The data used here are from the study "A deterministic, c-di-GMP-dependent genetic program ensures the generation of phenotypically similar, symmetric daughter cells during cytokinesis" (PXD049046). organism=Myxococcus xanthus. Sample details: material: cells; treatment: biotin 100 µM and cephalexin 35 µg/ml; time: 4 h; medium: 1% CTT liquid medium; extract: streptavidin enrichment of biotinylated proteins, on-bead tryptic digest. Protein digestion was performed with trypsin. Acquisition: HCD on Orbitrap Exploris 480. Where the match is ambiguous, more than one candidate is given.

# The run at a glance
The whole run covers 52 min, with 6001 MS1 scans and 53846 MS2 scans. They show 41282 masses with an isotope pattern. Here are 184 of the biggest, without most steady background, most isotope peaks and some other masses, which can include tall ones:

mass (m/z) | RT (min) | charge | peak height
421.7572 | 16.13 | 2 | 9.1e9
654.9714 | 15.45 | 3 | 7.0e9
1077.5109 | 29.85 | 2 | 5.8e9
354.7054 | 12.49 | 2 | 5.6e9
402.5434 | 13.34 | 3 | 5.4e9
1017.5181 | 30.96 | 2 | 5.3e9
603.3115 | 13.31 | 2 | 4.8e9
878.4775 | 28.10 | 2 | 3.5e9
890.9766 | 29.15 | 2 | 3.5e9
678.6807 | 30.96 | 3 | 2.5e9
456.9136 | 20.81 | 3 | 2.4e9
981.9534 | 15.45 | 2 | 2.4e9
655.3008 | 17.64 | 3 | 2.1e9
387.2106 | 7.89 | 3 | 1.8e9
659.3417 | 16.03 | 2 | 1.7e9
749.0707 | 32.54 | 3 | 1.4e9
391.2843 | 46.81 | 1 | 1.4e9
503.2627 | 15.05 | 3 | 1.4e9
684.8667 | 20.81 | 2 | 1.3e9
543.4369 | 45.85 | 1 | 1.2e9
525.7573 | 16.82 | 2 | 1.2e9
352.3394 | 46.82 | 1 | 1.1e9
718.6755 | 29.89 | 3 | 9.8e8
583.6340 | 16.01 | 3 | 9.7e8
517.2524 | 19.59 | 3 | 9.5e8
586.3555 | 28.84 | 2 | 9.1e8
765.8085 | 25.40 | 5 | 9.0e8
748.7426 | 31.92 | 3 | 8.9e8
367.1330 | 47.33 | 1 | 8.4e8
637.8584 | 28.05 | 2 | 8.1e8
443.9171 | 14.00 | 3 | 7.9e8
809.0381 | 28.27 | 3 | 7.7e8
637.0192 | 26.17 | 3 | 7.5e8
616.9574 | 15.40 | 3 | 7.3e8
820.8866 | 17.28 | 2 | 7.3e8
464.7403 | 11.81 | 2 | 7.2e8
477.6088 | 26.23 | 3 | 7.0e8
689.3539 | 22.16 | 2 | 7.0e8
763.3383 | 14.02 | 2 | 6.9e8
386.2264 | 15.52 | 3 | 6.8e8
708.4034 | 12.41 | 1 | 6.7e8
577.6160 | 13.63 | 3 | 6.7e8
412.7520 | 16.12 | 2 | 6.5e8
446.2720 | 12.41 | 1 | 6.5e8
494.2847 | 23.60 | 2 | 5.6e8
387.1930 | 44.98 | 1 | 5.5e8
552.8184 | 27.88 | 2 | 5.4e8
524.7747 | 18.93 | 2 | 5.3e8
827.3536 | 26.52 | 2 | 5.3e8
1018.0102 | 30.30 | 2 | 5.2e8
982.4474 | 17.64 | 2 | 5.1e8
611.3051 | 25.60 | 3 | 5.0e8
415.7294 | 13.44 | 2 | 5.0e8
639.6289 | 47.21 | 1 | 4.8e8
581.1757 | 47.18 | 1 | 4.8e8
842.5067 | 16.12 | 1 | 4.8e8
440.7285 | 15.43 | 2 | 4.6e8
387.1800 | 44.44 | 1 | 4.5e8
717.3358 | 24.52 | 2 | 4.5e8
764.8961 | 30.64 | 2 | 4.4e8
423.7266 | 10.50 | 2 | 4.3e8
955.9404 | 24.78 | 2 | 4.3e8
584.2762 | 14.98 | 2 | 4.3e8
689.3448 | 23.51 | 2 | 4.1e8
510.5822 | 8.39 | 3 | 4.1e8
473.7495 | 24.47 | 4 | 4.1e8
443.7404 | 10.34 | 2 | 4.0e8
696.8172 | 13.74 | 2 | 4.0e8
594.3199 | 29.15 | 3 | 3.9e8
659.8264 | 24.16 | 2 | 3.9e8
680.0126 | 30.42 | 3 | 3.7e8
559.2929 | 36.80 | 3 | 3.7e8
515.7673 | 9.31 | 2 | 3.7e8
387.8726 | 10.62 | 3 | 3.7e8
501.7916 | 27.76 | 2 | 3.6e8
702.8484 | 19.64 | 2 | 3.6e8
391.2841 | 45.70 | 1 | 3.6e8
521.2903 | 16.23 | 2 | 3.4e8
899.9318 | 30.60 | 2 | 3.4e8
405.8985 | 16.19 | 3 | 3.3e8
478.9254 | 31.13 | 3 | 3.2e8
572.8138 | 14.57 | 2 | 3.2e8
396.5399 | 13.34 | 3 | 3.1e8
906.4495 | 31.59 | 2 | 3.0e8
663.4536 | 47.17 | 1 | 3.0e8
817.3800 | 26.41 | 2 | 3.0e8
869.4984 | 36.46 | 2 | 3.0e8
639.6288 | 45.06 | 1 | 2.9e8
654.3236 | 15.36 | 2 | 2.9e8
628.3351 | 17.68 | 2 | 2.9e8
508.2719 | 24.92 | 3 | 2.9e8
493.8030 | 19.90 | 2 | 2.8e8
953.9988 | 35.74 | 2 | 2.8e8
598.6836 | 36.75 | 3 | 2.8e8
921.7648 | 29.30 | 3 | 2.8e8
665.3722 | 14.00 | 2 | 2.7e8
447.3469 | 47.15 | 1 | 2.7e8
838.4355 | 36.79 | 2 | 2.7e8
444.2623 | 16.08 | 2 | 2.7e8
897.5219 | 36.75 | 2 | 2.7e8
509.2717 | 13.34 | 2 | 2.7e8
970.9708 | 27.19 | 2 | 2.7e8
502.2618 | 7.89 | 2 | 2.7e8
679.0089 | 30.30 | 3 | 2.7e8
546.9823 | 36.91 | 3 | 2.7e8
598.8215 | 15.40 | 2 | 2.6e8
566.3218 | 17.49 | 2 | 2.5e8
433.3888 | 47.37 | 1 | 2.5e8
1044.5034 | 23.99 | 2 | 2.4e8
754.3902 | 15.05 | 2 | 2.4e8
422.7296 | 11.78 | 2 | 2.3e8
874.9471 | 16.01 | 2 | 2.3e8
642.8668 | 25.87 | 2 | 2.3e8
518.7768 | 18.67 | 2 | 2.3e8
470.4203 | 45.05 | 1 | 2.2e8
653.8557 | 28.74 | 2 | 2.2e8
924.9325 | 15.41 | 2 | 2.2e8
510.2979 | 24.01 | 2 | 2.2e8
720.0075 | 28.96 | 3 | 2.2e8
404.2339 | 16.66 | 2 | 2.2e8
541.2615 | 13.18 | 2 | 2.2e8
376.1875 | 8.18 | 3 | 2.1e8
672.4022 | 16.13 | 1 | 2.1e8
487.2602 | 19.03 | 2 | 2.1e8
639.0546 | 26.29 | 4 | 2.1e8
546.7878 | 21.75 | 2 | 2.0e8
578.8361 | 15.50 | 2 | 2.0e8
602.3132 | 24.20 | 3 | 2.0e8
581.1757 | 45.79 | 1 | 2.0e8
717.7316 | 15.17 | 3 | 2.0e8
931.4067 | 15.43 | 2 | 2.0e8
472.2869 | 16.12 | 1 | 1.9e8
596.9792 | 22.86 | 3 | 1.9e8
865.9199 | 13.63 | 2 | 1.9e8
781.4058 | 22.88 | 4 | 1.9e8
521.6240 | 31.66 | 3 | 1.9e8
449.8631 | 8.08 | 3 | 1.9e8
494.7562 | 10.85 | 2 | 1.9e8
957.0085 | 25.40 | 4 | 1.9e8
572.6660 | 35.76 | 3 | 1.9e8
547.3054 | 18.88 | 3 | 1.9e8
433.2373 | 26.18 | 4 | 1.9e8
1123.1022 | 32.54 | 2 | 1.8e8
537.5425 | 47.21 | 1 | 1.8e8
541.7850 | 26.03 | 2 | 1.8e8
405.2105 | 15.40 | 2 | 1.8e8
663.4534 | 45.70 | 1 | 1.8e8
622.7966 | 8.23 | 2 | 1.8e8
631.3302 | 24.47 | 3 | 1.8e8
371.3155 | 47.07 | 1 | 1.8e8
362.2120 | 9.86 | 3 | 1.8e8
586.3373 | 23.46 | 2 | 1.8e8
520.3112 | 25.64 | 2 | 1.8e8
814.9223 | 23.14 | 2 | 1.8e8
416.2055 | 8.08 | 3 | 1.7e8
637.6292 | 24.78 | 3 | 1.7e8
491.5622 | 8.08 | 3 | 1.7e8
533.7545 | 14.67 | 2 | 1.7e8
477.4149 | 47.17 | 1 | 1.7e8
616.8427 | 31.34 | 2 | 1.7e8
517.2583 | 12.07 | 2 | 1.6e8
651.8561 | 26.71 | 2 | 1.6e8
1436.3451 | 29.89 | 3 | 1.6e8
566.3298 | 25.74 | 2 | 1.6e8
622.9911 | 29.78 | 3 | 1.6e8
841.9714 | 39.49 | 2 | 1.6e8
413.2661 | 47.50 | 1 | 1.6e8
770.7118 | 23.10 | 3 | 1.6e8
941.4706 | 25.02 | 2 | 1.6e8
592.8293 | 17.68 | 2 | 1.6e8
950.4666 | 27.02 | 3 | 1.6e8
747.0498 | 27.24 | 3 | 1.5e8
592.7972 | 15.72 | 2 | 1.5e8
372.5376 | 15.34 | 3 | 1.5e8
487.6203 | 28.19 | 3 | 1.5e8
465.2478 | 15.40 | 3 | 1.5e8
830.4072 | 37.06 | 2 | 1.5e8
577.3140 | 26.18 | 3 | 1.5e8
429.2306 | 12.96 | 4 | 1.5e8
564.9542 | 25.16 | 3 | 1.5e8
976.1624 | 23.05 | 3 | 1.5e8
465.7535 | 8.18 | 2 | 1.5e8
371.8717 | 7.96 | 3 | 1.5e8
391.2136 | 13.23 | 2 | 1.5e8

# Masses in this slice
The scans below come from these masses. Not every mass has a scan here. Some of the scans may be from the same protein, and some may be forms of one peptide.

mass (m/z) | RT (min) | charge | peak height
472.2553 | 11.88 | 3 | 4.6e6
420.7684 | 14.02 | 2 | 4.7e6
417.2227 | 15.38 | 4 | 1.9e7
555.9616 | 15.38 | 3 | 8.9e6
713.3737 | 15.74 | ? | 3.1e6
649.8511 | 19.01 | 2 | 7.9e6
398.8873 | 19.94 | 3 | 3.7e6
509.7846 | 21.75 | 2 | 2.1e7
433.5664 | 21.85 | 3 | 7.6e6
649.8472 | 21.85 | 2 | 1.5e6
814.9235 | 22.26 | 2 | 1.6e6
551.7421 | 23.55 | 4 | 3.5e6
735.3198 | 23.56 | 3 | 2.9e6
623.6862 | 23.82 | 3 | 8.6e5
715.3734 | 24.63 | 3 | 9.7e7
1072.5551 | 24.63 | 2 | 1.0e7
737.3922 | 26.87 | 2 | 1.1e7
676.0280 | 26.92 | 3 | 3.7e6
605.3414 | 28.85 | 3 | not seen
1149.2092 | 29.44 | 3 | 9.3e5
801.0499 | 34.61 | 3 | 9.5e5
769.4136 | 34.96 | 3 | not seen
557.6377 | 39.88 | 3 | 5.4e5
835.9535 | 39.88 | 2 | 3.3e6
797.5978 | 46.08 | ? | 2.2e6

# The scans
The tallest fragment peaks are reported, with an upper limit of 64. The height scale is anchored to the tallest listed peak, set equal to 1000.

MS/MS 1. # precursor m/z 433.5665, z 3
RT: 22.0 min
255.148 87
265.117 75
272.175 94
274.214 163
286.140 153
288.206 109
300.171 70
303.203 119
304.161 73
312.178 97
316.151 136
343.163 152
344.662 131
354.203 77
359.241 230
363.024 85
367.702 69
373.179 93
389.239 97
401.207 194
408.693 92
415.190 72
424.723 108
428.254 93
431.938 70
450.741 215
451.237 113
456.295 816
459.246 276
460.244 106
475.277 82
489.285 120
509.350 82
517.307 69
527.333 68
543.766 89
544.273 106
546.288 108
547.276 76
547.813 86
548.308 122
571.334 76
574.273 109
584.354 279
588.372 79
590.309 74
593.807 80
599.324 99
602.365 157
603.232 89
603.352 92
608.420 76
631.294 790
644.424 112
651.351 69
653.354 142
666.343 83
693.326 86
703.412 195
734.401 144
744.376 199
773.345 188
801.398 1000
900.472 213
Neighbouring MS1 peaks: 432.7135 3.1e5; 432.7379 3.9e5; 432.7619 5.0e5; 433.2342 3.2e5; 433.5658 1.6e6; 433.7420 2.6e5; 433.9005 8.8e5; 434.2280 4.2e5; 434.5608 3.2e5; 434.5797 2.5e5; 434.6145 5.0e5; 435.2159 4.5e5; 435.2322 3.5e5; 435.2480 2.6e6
Ranked matches:
1) LVGEVGLGDFHR	confident
Source protein: Acetyltransferase, GNAT family (MXAN_5306, Q1D1L6)
Ion assignments: internal VGE 286.140, y2 312.178, y5(2+) 316.151, internal GEVG 343.163, y7(2+) 401.207, y8(2+) 450.741, y3 459.246, y10(2+) 543.766, y4 574.273, y5 631.294, y6 744.376, y7 801.398, y8 900.472
Apparently also in the isolation window: GTHFC[Carbamidomethyl]LGAPLAR (3+), giving y3 359.241, y4 456.295, y5 527.333, y6 584.354, b5 603.232, b7 773.345

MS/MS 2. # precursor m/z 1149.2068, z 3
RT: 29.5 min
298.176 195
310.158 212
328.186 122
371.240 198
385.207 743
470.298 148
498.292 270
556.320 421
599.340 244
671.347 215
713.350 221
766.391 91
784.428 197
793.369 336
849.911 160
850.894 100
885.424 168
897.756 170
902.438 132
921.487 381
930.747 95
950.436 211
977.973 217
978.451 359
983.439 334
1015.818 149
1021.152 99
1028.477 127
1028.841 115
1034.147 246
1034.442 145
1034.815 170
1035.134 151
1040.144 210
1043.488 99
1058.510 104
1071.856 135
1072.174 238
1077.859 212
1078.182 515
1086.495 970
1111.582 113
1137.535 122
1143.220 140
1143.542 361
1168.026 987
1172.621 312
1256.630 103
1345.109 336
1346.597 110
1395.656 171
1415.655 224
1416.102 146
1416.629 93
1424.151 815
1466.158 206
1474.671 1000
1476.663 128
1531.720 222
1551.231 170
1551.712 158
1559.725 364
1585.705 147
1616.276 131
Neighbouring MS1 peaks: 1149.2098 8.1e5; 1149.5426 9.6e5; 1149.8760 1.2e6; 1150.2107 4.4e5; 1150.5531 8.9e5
Ranked matches:
1) DVLGLTGTK[Biotin]YGC[Carbamidomethyl]GQALC[Carbamidomethyl]GSC[Carbamidomethyl]TVHLDGQPVR	probable
Source protein: (2Fe-2S)-binding protein (BHS09_23925, A0AAE6G7Q8)
Ion assignments: b3 328.186, y3 371.240, b4 385.207, a5 470.298, b5 498.292, y5 556.320, b6 599.340, y6 671.347, y13(2+) 713.350, y7 784.428, y14(2+) 793.369, y15(2+) 849.911, y16(2+) 885.424, y8 921.487, y18(2+) 977.973, y27(3+) 1040.144, y20(2+) 1086.495, b9 1111.582, parent-H2O(3+) 1143.220, parent-NH3(3+) 1143.542, y21(2+) 1168.026, b10-H2O 1256.630, y22(2+) 1345.109, y23(2+) 1395.656, y24-NH3(2+) 1415.655, y24(2+) 1424.151, y25-NH3(2+) 1466.158, y25(2+) 1474.671, b13-NH3 1531.720, y27-NH3(2+) 1551.231, y27(2+) 1559.725, y14 1585.705, y28(2+) 1616.276

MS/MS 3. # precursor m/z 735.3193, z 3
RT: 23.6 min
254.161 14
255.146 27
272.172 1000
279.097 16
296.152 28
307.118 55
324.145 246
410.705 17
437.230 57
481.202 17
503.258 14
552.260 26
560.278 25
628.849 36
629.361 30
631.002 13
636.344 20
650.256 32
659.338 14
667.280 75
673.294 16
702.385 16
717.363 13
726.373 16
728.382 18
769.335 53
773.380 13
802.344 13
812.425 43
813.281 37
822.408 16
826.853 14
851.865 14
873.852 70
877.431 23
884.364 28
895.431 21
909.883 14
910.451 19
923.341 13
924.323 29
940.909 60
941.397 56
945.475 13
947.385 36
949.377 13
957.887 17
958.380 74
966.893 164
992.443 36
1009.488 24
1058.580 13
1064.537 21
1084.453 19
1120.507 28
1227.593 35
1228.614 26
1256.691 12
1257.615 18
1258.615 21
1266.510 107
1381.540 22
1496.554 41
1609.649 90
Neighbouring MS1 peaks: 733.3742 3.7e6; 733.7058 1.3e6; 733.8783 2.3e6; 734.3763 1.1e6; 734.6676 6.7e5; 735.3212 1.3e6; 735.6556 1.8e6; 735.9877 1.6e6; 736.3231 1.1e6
Ranked matches:
1) WHLDDPLDQHGC[Carbamidomethyl]EVDDPR	confident
Source protein: Immunity MXAN-0049 protein domain-containing protein (MXAN_0847, Q1DE14)
Ion assignments: y2-H2O 254.161, y2-NH3 255.146, y2 272.172, a2 296.152, b2 324.145, b3 437.230, internal HLDD 481.202, b4 552.260, b5 667.280, y17(3+) 673.294, y13(2+) 769.335, b13(2+) 802.344, y14(2+) 826.853, b14(2+) 851.865, b7 877.431, y15(2+) 884.364, y16(2+) 940.909, y8 947.385, b16-H2O(2+) 957.887, b16-NH3(2+) 958.380, b16(2+) 966.893, b8 992.443, y9 1084.453, b9 1120.507

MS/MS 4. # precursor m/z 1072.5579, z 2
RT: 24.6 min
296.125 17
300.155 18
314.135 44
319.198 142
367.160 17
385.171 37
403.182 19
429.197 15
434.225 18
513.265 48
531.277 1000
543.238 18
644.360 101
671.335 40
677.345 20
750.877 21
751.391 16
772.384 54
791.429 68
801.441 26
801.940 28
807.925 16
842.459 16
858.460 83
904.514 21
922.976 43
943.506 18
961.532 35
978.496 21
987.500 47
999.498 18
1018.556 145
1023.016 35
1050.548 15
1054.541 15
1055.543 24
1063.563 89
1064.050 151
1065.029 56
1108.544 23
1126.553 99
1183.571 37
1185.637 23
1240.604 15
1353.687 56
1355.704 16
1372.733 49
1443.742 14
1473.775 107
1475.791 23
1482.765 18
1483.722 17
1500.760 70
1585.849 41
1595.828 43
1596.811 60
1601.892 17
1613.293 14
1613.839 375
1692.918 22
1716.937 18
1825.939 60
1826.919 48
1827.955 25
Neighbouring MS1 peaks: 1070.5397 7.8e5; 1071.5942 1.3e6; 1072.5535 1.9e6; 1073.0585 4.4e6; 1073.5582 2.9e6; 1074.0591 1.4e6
Ranked matches:
1) VAEENKTK[Biotin]GGLFIPDTAK	probable
Source protein: Co-chaperonin GroES (groES, Q1D2S2)
Ion assignments: internal PDT-H2O 296.125, b3 300.155, internal PDT 314.135, y3 319.198, internal PDTA 385.171, b4 429.197, y4 434.225, y5-H2O 513.265, y5 531.277, b5 543.238, y6 644.360, b6 671.335, b11(2+) 677.345, b12(2+) 750.877, b7 772.384, y7 791.429, y13(2+) 801.441, y13(2+) M+1 801.940, y14(2+) 858.460, y8 904.514, y15(2+) 922.976, y9 961.532, y16-H2O(2+) 978.496, y16(2+) 987.500, b17(2+) 999.498, y10 1018.556, y17(2+) 1023.016, parent-H2O(2+) 1063.563, parent-NH3(2+) 1064.050, b8-H2O 1108.544, b8 1126.553, b9 1183.571, b10 1240.604, b11 1353.687, y11-NH3 1355.704, y11 1372.733, y12 1473.775, b12-NH3 1483.722, b12 1500.760, a13 1585.849, b13-H2O 1595.828, b13-NH3 1596.811, y13 1601.892, b13 1613.839, b15 1825.939, y15-NH3 1827.955

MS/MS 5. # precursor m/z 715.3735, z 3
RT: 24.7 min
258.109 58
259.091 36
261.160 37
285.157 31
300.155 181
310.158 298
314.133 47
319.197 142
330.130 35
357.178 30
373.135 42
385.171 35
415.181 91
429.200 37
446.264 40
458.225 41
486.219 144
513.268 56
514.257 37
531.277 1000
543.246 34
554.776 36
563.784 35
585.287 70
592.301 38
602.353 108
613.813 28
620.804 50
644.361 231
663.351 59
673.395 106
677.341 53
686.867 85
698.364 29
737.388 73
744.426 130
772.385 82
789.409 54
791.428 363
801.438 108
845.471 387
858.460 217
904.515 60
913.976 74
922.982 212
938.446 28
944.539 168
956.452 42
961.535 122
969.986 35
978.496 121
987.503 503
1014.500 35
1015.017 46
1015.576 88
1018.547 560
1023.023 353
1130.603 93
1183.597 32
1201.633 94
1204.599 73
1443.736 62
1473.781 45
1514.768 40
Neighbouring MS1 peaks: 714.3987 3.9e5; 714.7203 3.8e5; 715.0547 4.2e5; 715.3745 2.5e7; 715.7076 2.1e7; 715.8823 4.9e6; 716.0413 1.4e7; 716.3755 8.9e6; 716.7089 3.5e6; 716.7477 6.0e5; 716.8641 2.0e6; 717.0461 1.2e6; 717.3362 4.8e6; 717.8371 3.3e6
Same neutral mass as scan 4, at another charge and at about the same time. Shared peaks include scan 4's y9, y10, y12, y13(2+), y14(2+), y15(2+), y16(2+) and y17(2+).
Ranked matches:
1) VAEENKTK[Biotin]GGLFIPDTAK	probable
Source protein: Co-chaperonin GroES (groES, Q1D2S2)
Ion assignments: internal EE 259.091, internal LF 261.160, b3 300.155, internal PDT 314.133, y3 319.197, internal AEE 330.130, internal EEN 373.135, internal PDTA 385.171, b4 429.200, y5-H2O 513.268, y5-NH3 514.257, y5 531.277, b5 543.246, b8-H2O(2+) 554.776, b8(2+) 563.784, b10(2+) 620.804, y6 644.361, b11(2+) 677.341, y11(2+) 686.867, internal NKTK[Biotin] 698.364, y12(2+) 737.388, b7 772.385, y7 791.428, y13(2+) 801.438, y14(2+) 858.460, y8 904.515, y15-H2O(2+) 913.976, y15(2+) 922.982, y9 961.535, y16-H2O(2+) 978.496, y16(2+) 987.503, y17-NH3(2+) 1014.500, y10 1018.547, y17(2+) 1023.023, y12 1473.781

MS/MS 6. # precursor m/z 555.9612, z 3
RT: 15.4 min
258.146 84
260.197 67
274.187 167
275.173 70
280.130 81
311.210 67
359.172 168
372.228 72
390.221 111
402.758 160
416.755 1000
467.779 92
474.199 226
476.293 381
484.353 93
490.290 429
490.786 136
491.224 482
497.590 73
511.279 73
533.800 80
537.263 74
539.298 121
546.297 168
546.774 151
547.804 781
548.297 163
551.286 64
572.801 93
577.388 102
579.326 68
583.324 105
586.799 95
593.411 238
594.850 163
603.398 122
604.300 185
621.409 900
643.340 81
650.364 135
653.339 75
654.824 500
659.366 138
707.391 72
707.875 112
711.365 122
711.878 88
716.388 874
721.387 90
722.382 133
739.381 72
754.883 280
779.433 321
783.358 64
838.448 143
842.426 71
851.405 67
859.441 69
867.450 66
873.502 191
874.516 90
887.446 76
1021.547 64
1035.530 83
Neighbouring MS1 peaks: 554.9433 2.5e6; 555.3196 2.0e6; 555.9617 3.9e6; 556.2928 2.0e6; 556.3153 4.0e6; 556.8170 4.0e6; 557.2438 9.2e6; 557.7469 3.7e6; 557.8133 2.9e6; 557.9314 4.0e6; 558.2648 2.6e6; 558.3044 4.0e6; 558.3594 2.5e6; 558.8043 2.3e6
Ranked matches:
1) SFNEGRPVPVEGHLK	probable
Source protein: Immunity MXAN-0049 protein domain-containing protein (MXAN_0847, Q1DE14)
Ion assignments: y2 260.197, y7(2+) 390.221, y5 583.324, y11(2+) 594.850, y12-H2O(2+) 650.364, y12(2+) 659.366, y13-H2O(2+) 707.391, y13-NH3(2+) 707.875, y13(2+) 716.388, y7 779.433, a8 859.441, b8 887.446

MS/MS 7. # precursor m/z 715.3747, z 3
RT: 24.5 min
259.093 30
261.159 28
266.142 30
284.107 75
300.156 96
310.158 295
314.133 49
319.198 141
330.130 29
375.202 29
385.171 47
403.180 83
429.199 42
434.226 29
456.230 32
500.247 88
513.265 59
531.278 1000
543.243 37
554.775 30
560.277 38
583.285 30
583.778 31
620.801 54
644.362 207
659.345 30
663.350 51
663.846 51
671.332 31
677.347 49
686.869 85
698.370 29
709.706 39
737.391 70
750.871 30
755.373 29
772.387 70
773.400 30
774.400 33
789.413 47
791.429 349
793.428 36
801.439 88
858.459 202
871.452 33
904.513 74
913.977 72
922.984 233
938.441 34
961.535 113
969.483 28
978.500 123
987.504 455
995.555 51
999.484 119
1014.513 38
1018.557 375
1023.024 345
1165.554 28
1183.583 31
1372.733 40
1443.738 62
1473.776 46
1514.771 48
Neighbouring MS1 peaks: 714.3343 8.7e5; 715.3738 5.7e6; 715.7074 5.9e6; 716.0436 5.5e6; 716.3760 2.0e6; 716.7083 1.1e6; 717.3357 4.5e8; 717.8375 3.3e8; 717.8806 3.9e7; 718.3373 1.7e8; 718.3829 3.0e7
Same neutral mass as scan 4, at another charge and at about the same time. The peaks in common include that scan's y10, y11, y12, y13(2+), y14(2+), y15(2+), y16(2+) and y17(2+).
Ranked matches:
1) VAEENKTK[Biotin]GGLFIPDTAK	probable
Source protein: Co-chaperonin GroES (groES, Q1D2S2)
Ion assignments: internal EE 259.093, internal LF 261.159, y5(2+) 266.142, b3 300.156, internal PDT 314.133, y3 319.198, internal AEE 330.130, internal GGLF 375.202, internal PDTA 385.171, b4 429.199, y4 434.226, internal TK[Biotin] 456.230, y5-H2O 513.265, y5 531.278, b5 543.243, b8-H2O(2+) 554.775, b9-H2O(2+) 583.285, b9-NH3(2+) 583.778, b10(2+) 620.801, y6 644.362, b6 671.332, b11(2+) 677.347, y11(2+) 686.869, internal NKTK[Biotin] 698.370, parent-NH3(3+) 709.706, y12(2+) 737.391, b7 772.387, y7-NH3 774.400, y7 791.429, y13(2+) 801.439, y14(2+) 858.459, y8 904.513, y15-H2O(2+) 913.977, y15(2+) 922.984, y9 961.535, y16-H2O(2+) 978.500, y16(2+) 987.504, y17-NH3(2+) 1014.513, y10 1018.557, y17(2+) 1023.024, b9 1183.583, y11 1372.733, y12 1473.776

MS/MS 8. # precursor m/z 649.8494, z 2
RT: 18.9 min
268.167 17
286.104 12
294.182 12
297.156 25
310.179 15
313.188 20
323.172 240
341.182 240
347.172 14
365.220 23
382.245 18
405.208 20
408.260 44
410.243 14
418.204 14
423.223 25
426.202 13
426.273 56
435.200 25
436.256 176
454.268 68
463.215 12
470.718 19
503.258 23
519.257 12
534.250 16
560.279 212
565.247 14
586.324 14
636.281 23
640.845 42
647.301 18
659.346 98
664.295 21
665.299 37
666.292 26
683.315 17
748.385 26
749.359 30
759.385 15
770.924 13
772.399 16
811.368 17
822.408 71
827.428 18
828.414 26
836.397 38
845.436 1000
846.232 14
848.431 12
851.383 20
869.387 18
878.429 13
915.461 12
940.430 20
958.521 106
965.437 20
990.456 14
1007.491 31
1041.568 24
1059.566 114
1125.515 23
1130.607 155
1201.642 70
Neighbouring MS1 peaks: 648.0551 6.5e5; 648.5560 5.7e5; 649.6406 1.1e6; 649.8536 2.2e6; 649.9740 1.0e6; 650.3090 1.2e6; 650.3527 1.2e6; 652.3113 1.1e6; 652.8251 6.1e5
Ranked matches:
1) PAATIPTIETER	confident
Source protein: Acetyltransferase, GNAT family (MXAN_5306, Q1D1L6)
Ion assignments: a4 313.188, b4-H2O 323.172, b4 341.182, y3 405.208, y7(2+) 423.223, a5 426.273, b5-H2O 436.256, b5 454.268, y4 534.250, parent-H2O(2+) 640.845, y6 748.385, y7-H2O 827.428, y7-NH3 828.414, y7 845.436, y8 958.521, y9-H2O 1041.568, y9 1059.566, y10 1130.607, y11 1201.642

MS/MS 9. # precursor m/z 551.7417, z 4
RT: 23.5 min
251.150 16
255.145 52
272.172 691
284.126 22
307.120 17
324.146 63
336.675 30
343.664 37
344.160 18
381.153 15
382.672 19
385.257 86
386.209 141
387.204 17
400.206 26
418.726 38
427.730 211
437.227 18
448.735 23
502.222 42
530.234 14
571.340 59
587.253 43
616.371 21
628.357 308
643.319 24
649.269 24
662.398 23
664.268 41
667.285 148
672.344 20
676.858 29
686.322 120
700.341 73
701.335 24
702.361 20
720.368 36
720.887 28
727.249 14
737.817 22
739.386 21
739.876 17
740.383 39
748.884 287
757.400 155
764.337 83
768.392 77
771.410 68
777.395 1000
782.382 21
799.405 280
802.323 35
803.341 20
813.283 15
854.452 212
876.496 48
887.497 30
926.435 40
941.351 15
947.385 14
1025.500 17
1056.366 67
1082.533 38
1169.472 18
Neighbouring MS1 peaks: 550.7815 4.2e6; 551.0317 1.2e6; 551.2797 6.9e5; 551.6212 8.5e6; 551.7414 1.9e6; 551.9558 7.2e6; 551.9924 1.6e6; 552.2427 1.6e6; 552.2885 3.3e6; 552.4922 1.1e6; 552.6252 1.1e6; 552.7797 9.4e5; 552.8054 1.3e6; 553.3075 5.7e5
The same neutral mass as scan 3, at another charge and at about the same time. The peaks in common include that scan's b2, b3, b5, y2 and y8.
Ranked matches:
1) WHLDDPLDQHGC[Carbamidomethyl]EVDDPR	confident
Source protein: Immunity MXAN-0049 protein domain-containing protein (MXAN_0847, Q1DE14)
Ion assignments: y2-NH3 255.145, y2 272.172, b2 324.146, internal DQH 381.153, b6(2+) 382.672, y3 387.204, b3 437.227, y4 502.222, b5-H2O 649.269, y11(2+) 664.268, b5 667.285, b12(2+) 737.817, b6 764.337, b13(2+) 802.323, y8 947.385
Apparently also in the isolation window: VGGSNRDLPEGWIPR (3+), giving y3 385.257, y5 628.357, b7 686.322, y6 757.400, b8 799.405, y7 854.452, b10 1025.500

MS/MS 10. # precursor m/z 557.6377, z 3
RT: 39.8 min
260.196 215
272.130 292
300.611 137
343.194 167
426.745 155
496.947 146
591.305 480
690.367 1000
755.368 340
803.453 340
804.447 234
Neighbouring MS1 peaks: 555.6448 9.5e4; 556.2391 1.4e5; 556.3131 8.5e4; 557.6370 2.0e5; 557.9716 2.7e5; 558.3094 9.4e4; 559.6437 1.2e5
Ranked matches:
1) TEGWPLALIVSEDIK	probable
Source protein: Immunity MXAN-0049 protein domain-containing protein (MXAN_0847, Q1DE14)
Ion assignments: y2 260.196, y5 591.305, y6 690.367, b7 755.368, y7 803.453

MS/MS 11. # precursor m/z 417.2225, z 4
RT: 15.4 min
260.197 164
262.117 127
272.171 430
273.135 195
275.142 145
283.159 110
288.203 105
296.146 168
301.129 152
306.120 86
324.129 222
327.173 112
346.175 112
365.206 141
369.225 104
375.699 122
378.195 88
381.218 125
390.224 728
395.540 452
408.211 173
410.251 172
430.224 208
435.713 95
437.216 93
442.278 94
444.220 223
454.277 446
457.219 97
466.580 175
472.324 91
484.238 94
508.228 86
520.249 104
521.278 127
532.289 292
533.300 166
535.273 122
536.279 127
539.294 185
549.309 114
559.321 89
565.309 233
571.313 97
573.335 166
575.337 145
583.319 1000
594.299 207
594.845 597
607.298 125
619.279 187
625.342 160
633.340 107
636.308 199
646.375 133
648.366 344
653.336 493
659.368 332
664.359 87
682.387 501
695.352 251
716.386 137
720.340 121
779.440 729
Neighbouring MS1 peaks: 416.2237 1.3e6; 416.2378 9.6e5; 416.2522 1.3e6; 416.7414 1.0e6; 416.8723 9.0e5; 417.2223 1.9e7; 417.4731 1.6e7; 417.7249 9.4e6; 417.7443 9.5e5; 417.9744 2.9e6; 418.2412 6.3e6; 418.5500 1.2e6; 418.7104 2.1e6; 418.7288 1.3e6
Same neutral mass as scan 6, in a different charge state and at about the same time. The peaks in common include that scan's y2, y5, y7, y7(2+), y11(2+), y12(2+) and y13(2+).
Ranked matches:
1) SFNEGRPVPVEGHLK	confident
Source protein: Immunity MXAN-0049 protein domain-containing protein (MXAN_0847, Q1DE14)
Ion assignments: y2 260.197, internal FN 262.117, y5-H2O(2+) 283.159, internal EGH-H2O 306.120, internal EGH 324.129, y7-H2O(2+) 381.218, y7(2+) 390.224, internal GRPV 410.251, b8-NH3(2+) 435.713, internal EGHL 437.216, b8(2+) 444.220, y4 454.277, b9-NH3(2+) 484.238, internal PVEGH 520.249, y5-H2O 565.309, y5 583.319, y11(2+) 594.845, y12(2+) 659.368, y6 682.387, y13(2+) 716.386, y7 779.440

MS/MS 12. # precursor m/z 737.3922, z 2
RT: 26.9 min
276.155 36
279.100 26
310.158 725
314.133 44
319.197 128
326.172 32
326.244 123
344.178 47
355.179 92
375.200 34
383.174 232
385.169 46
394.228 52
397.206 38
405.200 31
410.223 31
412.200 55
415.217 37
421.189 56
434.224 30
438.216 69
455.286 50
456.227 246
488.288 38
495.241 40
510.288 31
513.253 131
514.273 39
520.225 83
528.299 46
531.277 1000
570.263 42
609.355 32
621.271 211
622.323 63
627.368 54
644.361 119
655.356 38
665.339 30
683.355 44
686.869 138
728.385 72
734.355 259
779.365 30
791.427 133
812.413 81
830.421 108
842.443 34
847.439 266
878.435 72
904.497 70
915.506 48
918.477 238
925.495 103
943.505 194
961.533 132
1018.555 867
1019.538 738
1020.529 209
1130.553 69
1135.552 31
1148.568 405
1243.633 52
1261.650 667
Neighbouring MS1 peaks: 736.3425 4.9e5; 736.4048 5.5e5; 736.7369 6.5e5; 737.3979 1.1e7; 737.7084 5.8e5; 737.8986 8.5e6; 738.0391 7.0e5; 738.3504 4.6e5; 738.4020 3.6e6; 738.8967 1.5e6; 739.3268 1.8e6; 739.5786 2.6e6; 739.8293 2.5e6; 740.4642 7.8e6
Relative to scan 5, this peptide measures about 670.33 Da lighter. Recurring here: that scan's y3, y5, y6, y7, y9, y10 and y11(2+).
Ranked matches:
1) TK[Biotin]GGLFIPDTAK	probable
Source protein: Co-chaperonin GroES (groES, Q1D2S2)
Ion assignments: internal PDT 314.133, y3 319.197, internal IPD 326.172, internal GGLF 375.200, internal PDTA 385.169, internal K[Biotin]G 412.200, y4 434.224, b2-H2O 438.216, b2 456.227, b3-H2O 495.241, b3 513.253, y5 531.277, b4 570.263, y6 644.361, a5 655.356, b5-H2O 665.339, b5 683.355, y11(2+) 686.869, parent-H2O(2+) 728.385, y7 791.427, b6-H2O 812.413, b6 830.421, a7 915.506, b7-H2O 925.495, b7 943.505, y9 961.533, y10 1018.555

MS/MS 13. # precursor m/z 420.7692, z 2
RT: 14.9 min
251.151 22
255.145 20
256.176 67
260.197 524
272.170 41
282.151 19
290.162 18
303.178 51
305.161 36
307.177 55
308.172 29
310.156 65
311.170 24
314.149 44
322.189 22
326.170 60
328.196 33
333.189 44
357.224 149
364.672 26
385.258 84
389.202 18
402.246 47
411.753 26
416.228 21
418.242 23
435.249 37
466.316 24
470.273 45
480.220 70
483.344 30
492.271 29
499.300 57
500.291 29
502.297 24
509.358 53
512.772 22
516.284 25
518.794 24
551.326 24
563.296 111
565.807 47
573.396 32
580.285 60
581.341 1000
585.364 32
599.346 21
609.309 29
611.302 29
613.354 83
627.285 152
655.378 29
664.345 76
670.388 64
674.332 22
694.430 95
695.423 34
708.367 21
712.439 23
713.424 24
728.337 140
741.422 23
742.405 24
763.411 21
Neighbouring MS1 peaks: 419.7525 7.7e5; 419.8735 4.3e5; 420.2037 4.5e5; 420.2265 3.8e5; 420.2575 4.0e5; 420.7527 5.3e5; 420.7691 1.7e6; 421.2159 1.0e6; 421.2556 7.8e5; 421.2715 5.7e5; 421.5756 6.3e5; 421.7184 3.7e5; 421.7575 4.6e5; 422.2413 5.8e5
Ranked matches:
1) VRPLDIK	likely
Source protein: Co-chaperonin GroES (groES, Q1D2S2), if the peptide is right
Ion assignments: b2 256.176, y2 260.197, internal PLD 326.170, b4 466.316, b5 581.341, y5 585.364, b6 694.430

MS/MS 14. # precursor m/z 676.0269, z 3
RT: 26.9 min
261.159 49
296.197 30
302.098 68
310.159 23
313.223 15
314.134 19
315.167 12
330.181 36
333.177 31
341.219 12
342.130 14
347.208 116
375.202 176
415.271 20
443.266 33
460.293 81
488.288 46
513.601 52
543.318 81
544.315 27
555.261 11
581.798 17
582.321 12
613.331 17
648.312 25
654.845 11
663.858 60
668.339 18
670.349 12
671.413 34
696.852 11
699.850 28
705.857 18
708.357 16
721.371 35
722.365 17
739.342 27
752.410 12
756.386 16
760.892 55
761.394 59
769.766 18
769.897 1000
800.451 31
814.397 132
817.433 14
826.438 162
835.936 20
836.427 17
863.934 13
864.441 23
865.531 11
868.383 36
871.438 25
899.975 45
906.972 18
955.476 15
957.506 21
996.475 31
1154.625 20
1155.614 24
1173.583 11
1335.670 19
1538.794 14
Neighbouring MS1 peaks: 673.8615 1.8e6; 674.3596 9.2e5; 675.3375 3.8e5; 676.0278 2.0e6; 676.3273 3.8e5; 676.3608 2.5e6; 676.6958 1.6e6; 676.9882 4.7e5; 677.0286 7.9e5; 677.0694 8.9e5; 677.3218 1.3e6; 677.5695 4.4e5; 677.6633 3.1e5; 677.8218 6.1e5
Ranked matches:
1) GGLFIPDTAK[Biotin]EKPLEGK	probable
Source protein: Co-chaperonin GroES (groES, Q1D2S2)
Ion assignments: internal LF 261.159, internal PDT 314.134, y3-H2O 315.167, y3 333.177, a4 347.208, b4 375.202, a5 460.293, b5 488.288, y5 543.318, internal AK[Biotin]E 555.261, y9(2+) 613.331, y10-H2O(2+) 654.845, y10(2+) 663.858, parent-NH3(3+) 670.349, y6 671.413, y11(2+) 721.371, internal PDTAK[Biotin] 739.342, y12-H2O(2+) 760.892, y12-NH3(2+) 761.394, y12(2+) 769.897, y7 800.451, y13-H2O(2+) 817.433, y13(2+) 826.438, internal PDTAK[Biotin]E 868.383, y14(2+) 899.975, y8 1154.625, y12 1538.794

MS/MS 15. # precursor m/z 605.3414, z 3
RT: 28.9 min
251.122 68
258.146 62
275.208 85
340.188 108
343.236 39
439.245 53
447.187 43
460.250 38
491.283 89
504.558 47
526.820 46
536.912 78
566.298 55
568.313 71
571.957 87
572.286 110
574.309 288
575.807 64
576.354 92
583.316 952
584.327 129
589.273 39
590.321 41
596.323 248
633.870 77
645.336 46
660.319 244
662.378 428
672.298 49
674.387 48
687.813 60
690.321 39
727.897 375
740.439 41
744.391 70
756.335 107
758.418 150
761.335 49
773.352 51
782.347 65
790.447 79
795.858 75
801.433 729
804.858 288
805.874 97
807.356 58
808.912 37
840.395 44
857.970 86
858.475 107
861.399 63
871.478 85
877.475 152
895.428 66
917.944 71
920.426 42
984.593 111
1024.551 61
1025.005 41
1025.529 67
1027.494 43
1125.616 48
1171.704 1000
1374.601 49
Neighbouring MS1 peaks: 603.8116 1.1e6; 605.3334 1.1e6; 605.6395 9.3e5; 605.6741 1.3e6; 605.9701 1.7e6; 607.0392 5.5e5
Ranked matches:
1) VLFMGDVVGRPGLQAVR	confident
Source protein: Metallophosphoesterase (MXAN_2977, Q1D837)
Ion assignments: y10(2+) 526.820, y11(2+) 576.354, y12(2+) 633.870, y13(2+) 662.378, y14(2+) 727.897, y7 740.439, y15(2+) 801.433, y16(2+) 857.970, y16(2+) M+1 858.475
Apparently also in the isolation window: TPEGAAYTFSWLTDKK (3+), giving y2 275.208, y4 491.283, y6 790.447, y7 877.475, y8 1024.551

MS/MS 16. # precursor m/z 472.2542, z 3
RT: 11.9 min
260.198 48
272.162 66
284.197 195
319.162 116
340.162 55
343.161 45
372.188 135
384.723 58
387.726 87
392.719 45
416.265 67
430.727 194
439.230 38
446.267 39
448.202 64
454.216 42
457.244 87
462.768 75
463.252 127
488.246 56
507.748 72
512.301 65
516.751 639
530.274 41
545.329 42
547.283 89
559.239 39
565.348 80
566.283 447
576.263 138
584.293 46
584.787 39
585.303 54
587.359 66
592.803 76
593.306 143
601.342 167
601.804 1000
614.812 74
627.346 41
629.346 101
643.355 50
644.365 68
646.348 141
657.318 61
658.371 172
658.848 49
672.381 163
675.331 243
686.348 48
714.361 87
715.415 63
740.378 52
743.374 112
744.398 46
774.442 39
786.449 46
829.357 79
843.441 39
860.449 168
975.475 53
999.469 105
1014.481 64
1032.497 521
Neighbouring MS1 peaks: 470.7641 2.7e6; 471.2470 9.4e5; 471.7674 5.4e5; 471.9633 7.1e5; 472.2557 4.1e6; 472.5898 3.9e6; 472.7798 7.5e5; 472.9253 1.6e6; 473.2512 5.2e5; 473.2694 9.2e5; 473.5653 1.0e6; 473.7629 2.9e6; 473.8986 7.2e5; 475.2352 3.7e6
Ranked matches:
1) VIAVGN[Deamidated]GKVQEDGK	confident
Source protein: Co-chaperonin GroES (groES, Q1D2S2)
Ion assignments: b3 284.197, y3 319.162, internal AVGN[Deamidated] 343.161, y8(2+) 430.727, y13(3+) 439.230, y4 448.202, y9(2+) 488.246, y10-H2O(2+) 507.748, y10(2+) 516.751, y5-NH3 559.239, y11(2+) 566.283, y5 576.263, y12-H2O(2+) 592.803, y12(2+) 601.804, y6-H2O 657.318, y6 675.331, y8 860.449, y9 975.475, y10-H2O 1014.481, y10 1032.497

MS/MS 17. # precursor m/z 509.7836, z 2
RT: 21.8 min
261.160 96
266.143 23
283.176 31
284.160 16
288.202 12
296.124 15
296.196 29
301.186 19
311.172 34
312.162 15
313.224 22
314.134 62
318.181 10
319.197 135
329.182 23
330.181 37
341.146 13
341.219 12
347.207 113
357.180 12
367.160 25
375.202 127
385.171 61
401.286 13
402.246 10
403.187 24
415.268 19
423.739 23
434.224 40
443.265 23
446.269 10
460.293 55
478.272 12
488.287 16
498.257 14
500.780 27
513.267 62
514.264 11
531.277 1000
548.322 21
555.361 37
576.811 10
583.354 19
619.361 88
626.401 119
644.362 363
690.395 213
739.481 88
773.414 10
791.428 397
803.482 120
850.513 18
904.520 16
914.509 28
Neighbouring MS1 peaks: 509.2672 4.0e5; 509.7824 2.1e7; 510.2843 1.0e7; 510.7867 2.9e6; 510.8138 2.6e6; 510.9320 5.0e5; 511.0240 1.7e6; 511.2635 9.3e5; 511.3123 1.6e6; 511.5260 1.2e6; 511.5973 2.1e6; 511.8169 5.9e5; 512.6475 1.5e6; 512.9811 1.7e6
Compared with scan 12, this peptide measures about 455.22 Da lighter. Shared peaks include that scan's y3, y4, y5, y6 and y7. Shifted by that mass: scan 12's b6 to 375.202 (b4 here), b7 to 488.287 (b5 here).
Ranked matches:
1) GGLFIPDTAK	confident
Source protein: Co-chaperonin GroES (groES, Q1D2S2)
Ion assignments: internal LF 261.160, y5(2+) 266.143, internal PDT-H2O 296.124, y3-H2O 301.186, internal PDT 314.134, internal GLF 318.181, y3 319.197, a4 347.207, b4 375.202, internal PDTA 385.171, y4 434.224, a5 460.293, b5 488.287, parent-H2O(2+) 500.780, y5-H2O 513.267, y5 531.277, y6 644.362, y7-H2O 773.414, y7 791.428, y8 904.520
Apparently also in the isolation window: NTLAAM[Oxidation]LIR (2+), giving y2 288.202, b3 329.182, y3 401.286, y4 548.322, y5 619.361, y6 690.395, y7 803.482

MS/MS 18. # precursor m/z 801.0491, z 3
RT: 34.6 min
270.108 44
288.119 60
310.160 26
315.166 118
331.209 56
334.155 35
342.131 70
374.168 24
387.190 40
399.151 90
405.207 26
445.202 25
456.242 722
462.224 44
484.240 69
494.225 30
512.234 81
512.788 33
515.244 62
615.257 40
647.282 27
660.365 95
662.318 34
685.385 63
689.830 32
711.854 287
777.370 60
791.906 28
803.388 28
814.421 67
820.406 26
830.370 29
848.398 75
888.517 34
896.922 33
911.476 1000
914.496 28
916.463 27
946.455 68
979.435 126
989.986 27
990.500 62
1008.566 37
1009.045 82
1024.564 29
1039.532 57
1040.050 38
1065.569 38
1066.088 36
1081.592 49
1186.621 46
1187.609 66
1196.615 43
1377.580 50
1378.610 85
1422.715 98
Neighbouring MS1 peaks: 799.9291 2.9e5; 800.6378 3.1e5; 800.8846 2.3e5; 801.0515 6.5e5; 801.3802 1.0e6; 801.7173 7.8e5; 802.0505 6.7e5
Ranked matches:
1) ASEVQFWMPEDGLPEK[Biotin]VGR	probable
Source protein: Immunity MXAN-0049 protein domain-containing protein (MXAN_0847, Q1DE14)
Ion assignments: b3-H2O 270.108, b3 288.119, y3 331.209, internal FW 334.155, internal PED 342.131, b4 387.190, internal PEDG 399.151, y6(2+) 456.242, internal PEDGL 512.234, y7(2+) 512.788, b5 515.244, b6 662.318, y4 685.385, y11(2+) 711.854, y12(2+) 777.370, y5 814.421, b7-H2O 830.370, b7 848.398, y6 911.476, b8 979.435, y7 1024.564, y8 1081.592, y9 1196.615, b12 1377.580, y11 1422.715

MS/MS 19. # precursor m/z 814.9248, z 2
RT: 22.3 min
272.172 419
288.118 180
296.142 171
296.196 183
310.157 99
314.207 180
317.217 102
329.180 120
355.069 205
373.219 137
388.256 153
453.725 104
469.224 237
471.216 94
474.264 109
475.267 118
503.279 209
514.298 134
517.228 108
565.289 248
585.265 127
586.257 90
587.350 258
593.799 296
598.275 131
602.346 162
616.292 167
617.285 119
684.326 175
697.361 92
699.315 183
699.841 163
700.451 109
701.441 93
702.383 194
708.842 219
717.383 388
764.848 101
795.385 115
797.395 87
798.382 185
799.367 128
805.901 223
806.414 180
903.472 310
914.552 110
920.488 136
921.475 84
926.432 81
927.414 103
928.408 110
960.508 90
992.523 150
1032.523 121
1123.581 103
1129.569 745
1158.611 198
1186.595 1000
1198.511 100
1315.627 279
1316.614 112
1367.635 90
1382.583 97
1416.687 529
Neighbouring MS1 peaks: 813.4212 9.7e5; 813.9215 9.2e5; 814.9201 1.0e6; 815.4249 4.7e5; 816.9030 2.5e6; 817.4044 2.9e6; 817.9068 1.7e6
Ranked matches:
1) LVTEGPESVDVDALGK	confident
Source protein: SUF system NifU family Fe-S cluster assembly protein (BHS09_05950, A0A4Y6ABW9)
Ion assignments: internal TEG 288.118, b3-H2O 296.196, b3 314.207, y3 317.217, y4 388.256, y5 503.279, y11(2+) 565.289, y12(2+) 593.799, y6 602.346, y14-H2O(2+) 699.841, y14(2+) 708.842, y7 717.383, b8-H2O 795.385, parent-NH3(2+) 806.414, y9 903.472, y10 1032.523, y11 1129.569, y12 1186.595, y13 1315.627, y14 1416.687

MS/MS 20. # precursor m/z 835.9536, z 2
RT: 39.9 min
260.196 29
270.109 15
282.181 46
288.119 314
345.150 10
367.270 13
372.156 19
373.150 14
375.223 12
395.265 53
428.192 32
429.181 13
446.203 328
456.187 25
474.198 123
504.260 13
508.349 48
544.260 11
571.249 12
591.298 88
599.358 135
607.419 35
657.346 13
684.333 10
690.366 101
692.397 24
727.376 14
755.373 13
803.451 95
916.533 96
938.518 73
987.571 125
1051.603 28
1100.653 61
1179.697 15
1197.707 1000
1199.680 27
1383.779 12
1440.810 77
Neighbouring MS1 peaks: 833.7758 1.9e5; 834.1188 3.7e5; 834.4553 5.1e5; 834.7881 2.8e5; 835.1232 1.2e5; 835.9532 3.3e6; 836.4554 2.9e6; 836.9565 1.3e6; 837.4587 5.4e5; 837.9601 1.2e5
The same neutral mass as scan 10, in a different charge state and at about the same time. Shared peaks include that scan's b7, y2, y5, y6 and y7.
Ranked matches:
1) TEGWPLALIVSEDIK	confident
Source protein: Immunity MXAN-0049 protein domain-containing protein (MXAN_0847, Q1DE14)
Ion assignments: y2 260.196, b3-H2O 270.109, internal PLA 282.181, b3 288.119, internal EGW 373.150, y3 375.223, internal PLAL 395.265, a4 446.203, b4-H2O 456.187, b4 474.198, y4 504.260, internal PLALI 508.349, b5 571.249, y5 591.298, y11(2+) 599.358, internal PLALIV 607.419, b6 684.333, y6 690.366, y12(2+) 692.397, a7 727.376, b7 755.373, y7 803.451, y8 916.533, y9 987.571, y10 1100.653, y11-H2O 1179.697, y11 1197.707, y12 1383.779, y13 1440.810

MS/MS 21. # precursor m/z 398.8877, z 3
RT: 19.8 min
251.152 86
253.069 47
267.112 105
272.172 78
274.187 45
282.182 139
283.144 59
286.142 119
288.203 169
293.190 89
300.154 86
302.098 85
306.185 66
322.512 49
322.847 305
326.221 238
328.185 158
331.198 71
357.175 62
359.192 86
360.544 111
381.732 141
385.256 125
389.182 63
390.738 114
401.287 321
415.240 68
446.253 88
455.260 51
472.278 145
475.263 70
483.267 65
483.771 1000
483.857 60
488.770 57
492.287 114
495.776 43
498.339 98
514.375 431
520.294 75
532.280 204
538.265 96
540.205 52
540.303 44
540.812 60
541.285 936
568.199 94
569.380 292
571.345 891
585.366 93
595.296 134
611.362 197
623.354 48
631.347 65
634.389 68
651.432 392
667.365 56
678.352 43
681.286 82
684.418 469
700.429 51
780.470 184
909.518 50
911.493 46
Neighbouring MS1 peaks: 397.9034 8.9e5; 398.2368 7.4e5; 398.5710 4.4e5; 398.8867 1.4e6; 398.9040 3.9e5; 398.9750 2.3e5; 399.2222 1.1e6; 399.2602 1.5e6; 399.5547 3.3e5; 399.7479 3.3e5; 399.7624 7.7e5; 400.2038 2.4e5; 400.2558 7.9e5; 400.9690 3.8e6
Ranked matches:
1) LDGEEHLILR	confident
Source protein: Co-chaperonin GroES (groES, Q1D2S2)
Ion assignments: internal HL 251.152, b3 286.142, y2 288.203, internal DGE 302.098, y5(2+) 326.221, y6-H2O(2+) 381.732, y6(2+) 390.738, y3 401.287, y7-H2O(2+) 446.253, y7(2+) 455.260, y8-NH3(2+) 475.263, y8(2+) 483.771, y4 514.375, y9-H2O(2+) 532.280, y9(2+) 541.285, y5 651.432, b6 681.286, y6 780.470, y7 909.518

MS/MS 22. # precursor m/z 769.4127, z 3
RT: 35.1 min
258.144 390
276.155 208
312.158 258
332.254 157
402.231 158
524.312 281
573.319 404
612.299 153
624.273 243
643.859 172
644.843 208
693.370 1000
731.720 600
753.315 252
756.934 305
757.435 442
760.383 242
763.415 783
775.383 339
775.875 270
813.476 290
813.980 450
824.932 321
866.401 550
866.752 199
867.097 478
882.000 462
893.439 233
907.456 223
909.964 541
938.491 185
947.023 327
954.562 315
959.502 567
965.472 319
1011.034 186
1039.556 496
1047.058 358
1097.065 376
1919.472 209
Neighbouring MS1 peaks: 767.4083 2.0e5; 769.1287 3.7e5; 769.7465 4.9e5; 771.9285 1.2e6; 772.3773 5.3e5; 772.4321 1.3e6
Compared with scan 21, this peptide measures about 1111.57 Da heavier. Shifted by that mass, divided by the ion's charge: that scan's y5(2+) to 882.000 (y15(2+) here), y7(2+) to 1011.034 (y17(2+) here), y8(2+) to 1039.556 (y18(2+) here), y9(2+) to 1097.065 (y19(2+) here).
Ranked matches:
1) LDGEEHLILREEDVLGVIEK	confident
Source protein: Co-chaperonin GroES (groES, Q1D2S2)
Ion assignments: a3 258.144, y2 276.155, y11(2+) 643.859, b11-NH3(2+) 644.843, y18(3+) 693.370, y19(3+) 731.720, y13(2+) 756.934, y13(2+) M+1 757.435, parent-H2O(3+) 763.415, b13(2+) 775.383, y14(2+) 813.476, y14(2+) M+1 813.980, y15(2+) 882.000, b8 907.456, b16(2+) 909.964, b17(2+) 959.502, y17(2+) 1011.034, y18(2+) 1039.556, y19(2+) 1097.065

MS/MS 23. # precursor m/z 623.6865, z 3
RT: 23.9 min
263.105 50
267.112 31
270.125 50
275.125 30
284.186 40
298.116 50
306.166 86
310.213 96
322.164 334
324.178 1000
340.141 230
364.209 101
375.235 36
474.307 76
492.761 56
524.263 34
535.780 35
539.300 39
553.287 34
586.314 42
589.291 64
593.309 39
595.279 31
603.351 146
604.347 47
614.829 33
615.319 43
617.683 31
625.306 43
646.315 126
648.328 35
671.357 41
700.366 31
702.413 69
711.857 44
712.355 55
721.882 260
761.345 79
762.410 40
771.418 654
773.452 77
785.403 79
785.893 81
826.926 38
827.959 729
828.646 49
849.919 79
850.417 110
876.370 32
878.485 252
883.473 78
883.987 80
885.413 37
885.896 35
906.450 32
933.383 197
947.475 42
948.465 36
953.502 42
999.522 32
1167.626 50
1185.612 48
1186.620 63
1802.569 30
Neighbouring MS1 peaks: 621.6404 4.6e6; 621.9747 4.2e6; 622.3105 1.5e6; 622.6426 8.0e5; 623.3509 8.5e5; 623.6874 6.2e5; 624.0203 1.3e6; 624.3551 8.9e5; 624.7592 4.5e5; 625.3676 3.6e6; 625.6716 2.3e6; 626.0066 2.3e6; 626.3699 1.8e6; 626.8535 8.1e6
Ranked matches:
1) LTIVTRPAEDAVEVTVR	confident
Source protein: histidine kinase (MXAN_5034, Q1D2D4)
Ion assignments: b3-H2O 310.213, y3 375.235, y4 474.307, y10-H2O(2+) 535.780, y5-NH3 586.314, y11(2+) 593.309, y5 603.351, parent-H2O(3+) 617.683, y12(2+) 671.357, y6 702.413, y13(2+) 721.882, y14-H2O(2+) 762.410, y14(2+) 771.418, y7 773.452, y15(2+) 827.959, y16(2+) 878.485, b11 1167.626, y11 1185.612, y11 M+1 1186.620

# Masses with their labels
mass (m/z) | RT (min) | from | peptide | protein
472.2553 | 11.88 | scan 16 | VIAVGN[Deamidated]GKVQEDGK | groES
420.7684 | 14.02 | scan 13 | VRPLDIK (uncertain) | groES, if the peptide is right
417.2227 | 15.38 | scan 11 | SFNEGRPVPVEGHLK | Immunity MXAN-0049 protein domain-containing protein (Q1DE14)
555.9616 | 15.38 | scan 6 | SFNEGRPVPVEGHLK | Immunity MXAN-0049 protein domain-containing protein (Q1DE14)
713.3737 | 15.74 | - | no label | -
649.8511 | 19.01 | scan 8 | PAATIPTIETER | Acetyltransferase, GNAT family (Q1D1L6)
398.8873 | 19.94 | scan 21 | LDGEEHLILR | groES
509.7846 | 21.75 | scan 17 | GGLFIPDTAK | groES
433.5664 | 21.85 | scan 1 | LVGEVGLGDFHR | Acetyltransferase, GNAT family (Q1D1L6)
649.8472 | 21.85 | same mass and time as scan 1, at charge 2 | LVGEVGLGDFHR | Acetyltransferase, GNAT family (Q1D1L6)
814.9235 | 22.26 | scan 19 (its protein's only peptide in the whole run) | LVTEGPESVDVDALGK | SUF system NifU family Fe-S cluster assembly protein (A0A4Y6ABW9) (rests on one peptide)
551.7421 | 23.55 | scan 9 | WHLDDPLDQHGC[Carbamidomethyl]EVDDPR | Immunity MXAN-0049 protein domain-containing protein (Q1DE14)
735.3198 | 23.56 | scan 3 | WHLDDPLDQHGC[Carbamidomethyl]EVDDPR | Immunity MXAN-0049 protein domain-containing protein (Q1DE14)
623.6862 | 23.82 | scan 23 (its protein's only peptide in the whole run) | LTIVTRPAEDAVEVTVR | histidine kinase (Q1D2D4) (rests on one peptide)
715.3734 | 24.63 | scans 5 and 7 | VAEENKTK[Biotin]GGLFIPDTAK | groES
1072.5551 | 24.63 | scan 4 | VAEENKTK[Biotin]GGLFIPDTAK | groES
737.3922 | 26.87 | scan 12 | TK[Biotin]GGLFIPDTAK | groES
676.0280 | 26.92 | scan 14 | GGLFIPDTAK[Biotin]EKPLEGK | groES
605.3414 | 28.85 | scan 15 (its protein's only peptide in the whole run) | VLFMGDVVGRPGLQAVR | Metallophosphoesterase (Q1D837) (rests on one peptide)
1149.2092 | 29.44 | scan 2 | DVLGLTGTK[Biotin]YGC[Carbamidomethyl]GQALC[Carbamidomethyl]GSC[Carbamidomethyl]TVHLDGQPVR | (2Fe-2S)-binding protein (A0AAE6G7Q8)
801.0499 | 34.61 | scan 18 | ASEVQFWMPEDGLPEK[Biotin]VGR | Immunity MXAN-0049 protein domain-containing protein (Q1DE14)
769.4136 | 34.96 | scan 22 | LDGEEHLILREEDVLGVIEK | groES
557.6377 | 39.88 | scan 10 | TEGWPLALIVSEDIK | Immunity MXAN-0049 protein domain-containing protein (Q1DE14)
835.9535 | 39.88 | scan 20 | TEGWPLALIVSEDIK | Immunity MXAN-0049 protein domain-containing protein (Q1DE14)
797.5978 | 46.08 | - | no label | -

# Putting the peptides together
- Scans 1 and 8: 2 peptides of Acetyltransferase, GNAT family (MXAN_5306, Q1D1L6). These scans cover residues 2-13 and 79-90 of its 182 residues.
- Scans 3, 6, 9, 10, 11, 18 and 20: 4 peptides of Immunity MXAN-0049 protein domain-containing protein (MXAN_0847, Q1DE14). These scans cover residues 21-53, 121-139 and 161-175 of its 191 residues.
- Scans 4, 5, 7, 12, 14, 16, 17, 21 and 22: 7 peptides of Co-chaperonin GroES (groES, Q1D2S2). These scans cover residues 15-53 and 77-96 of its 96 residues. Scan 13 may belong here too.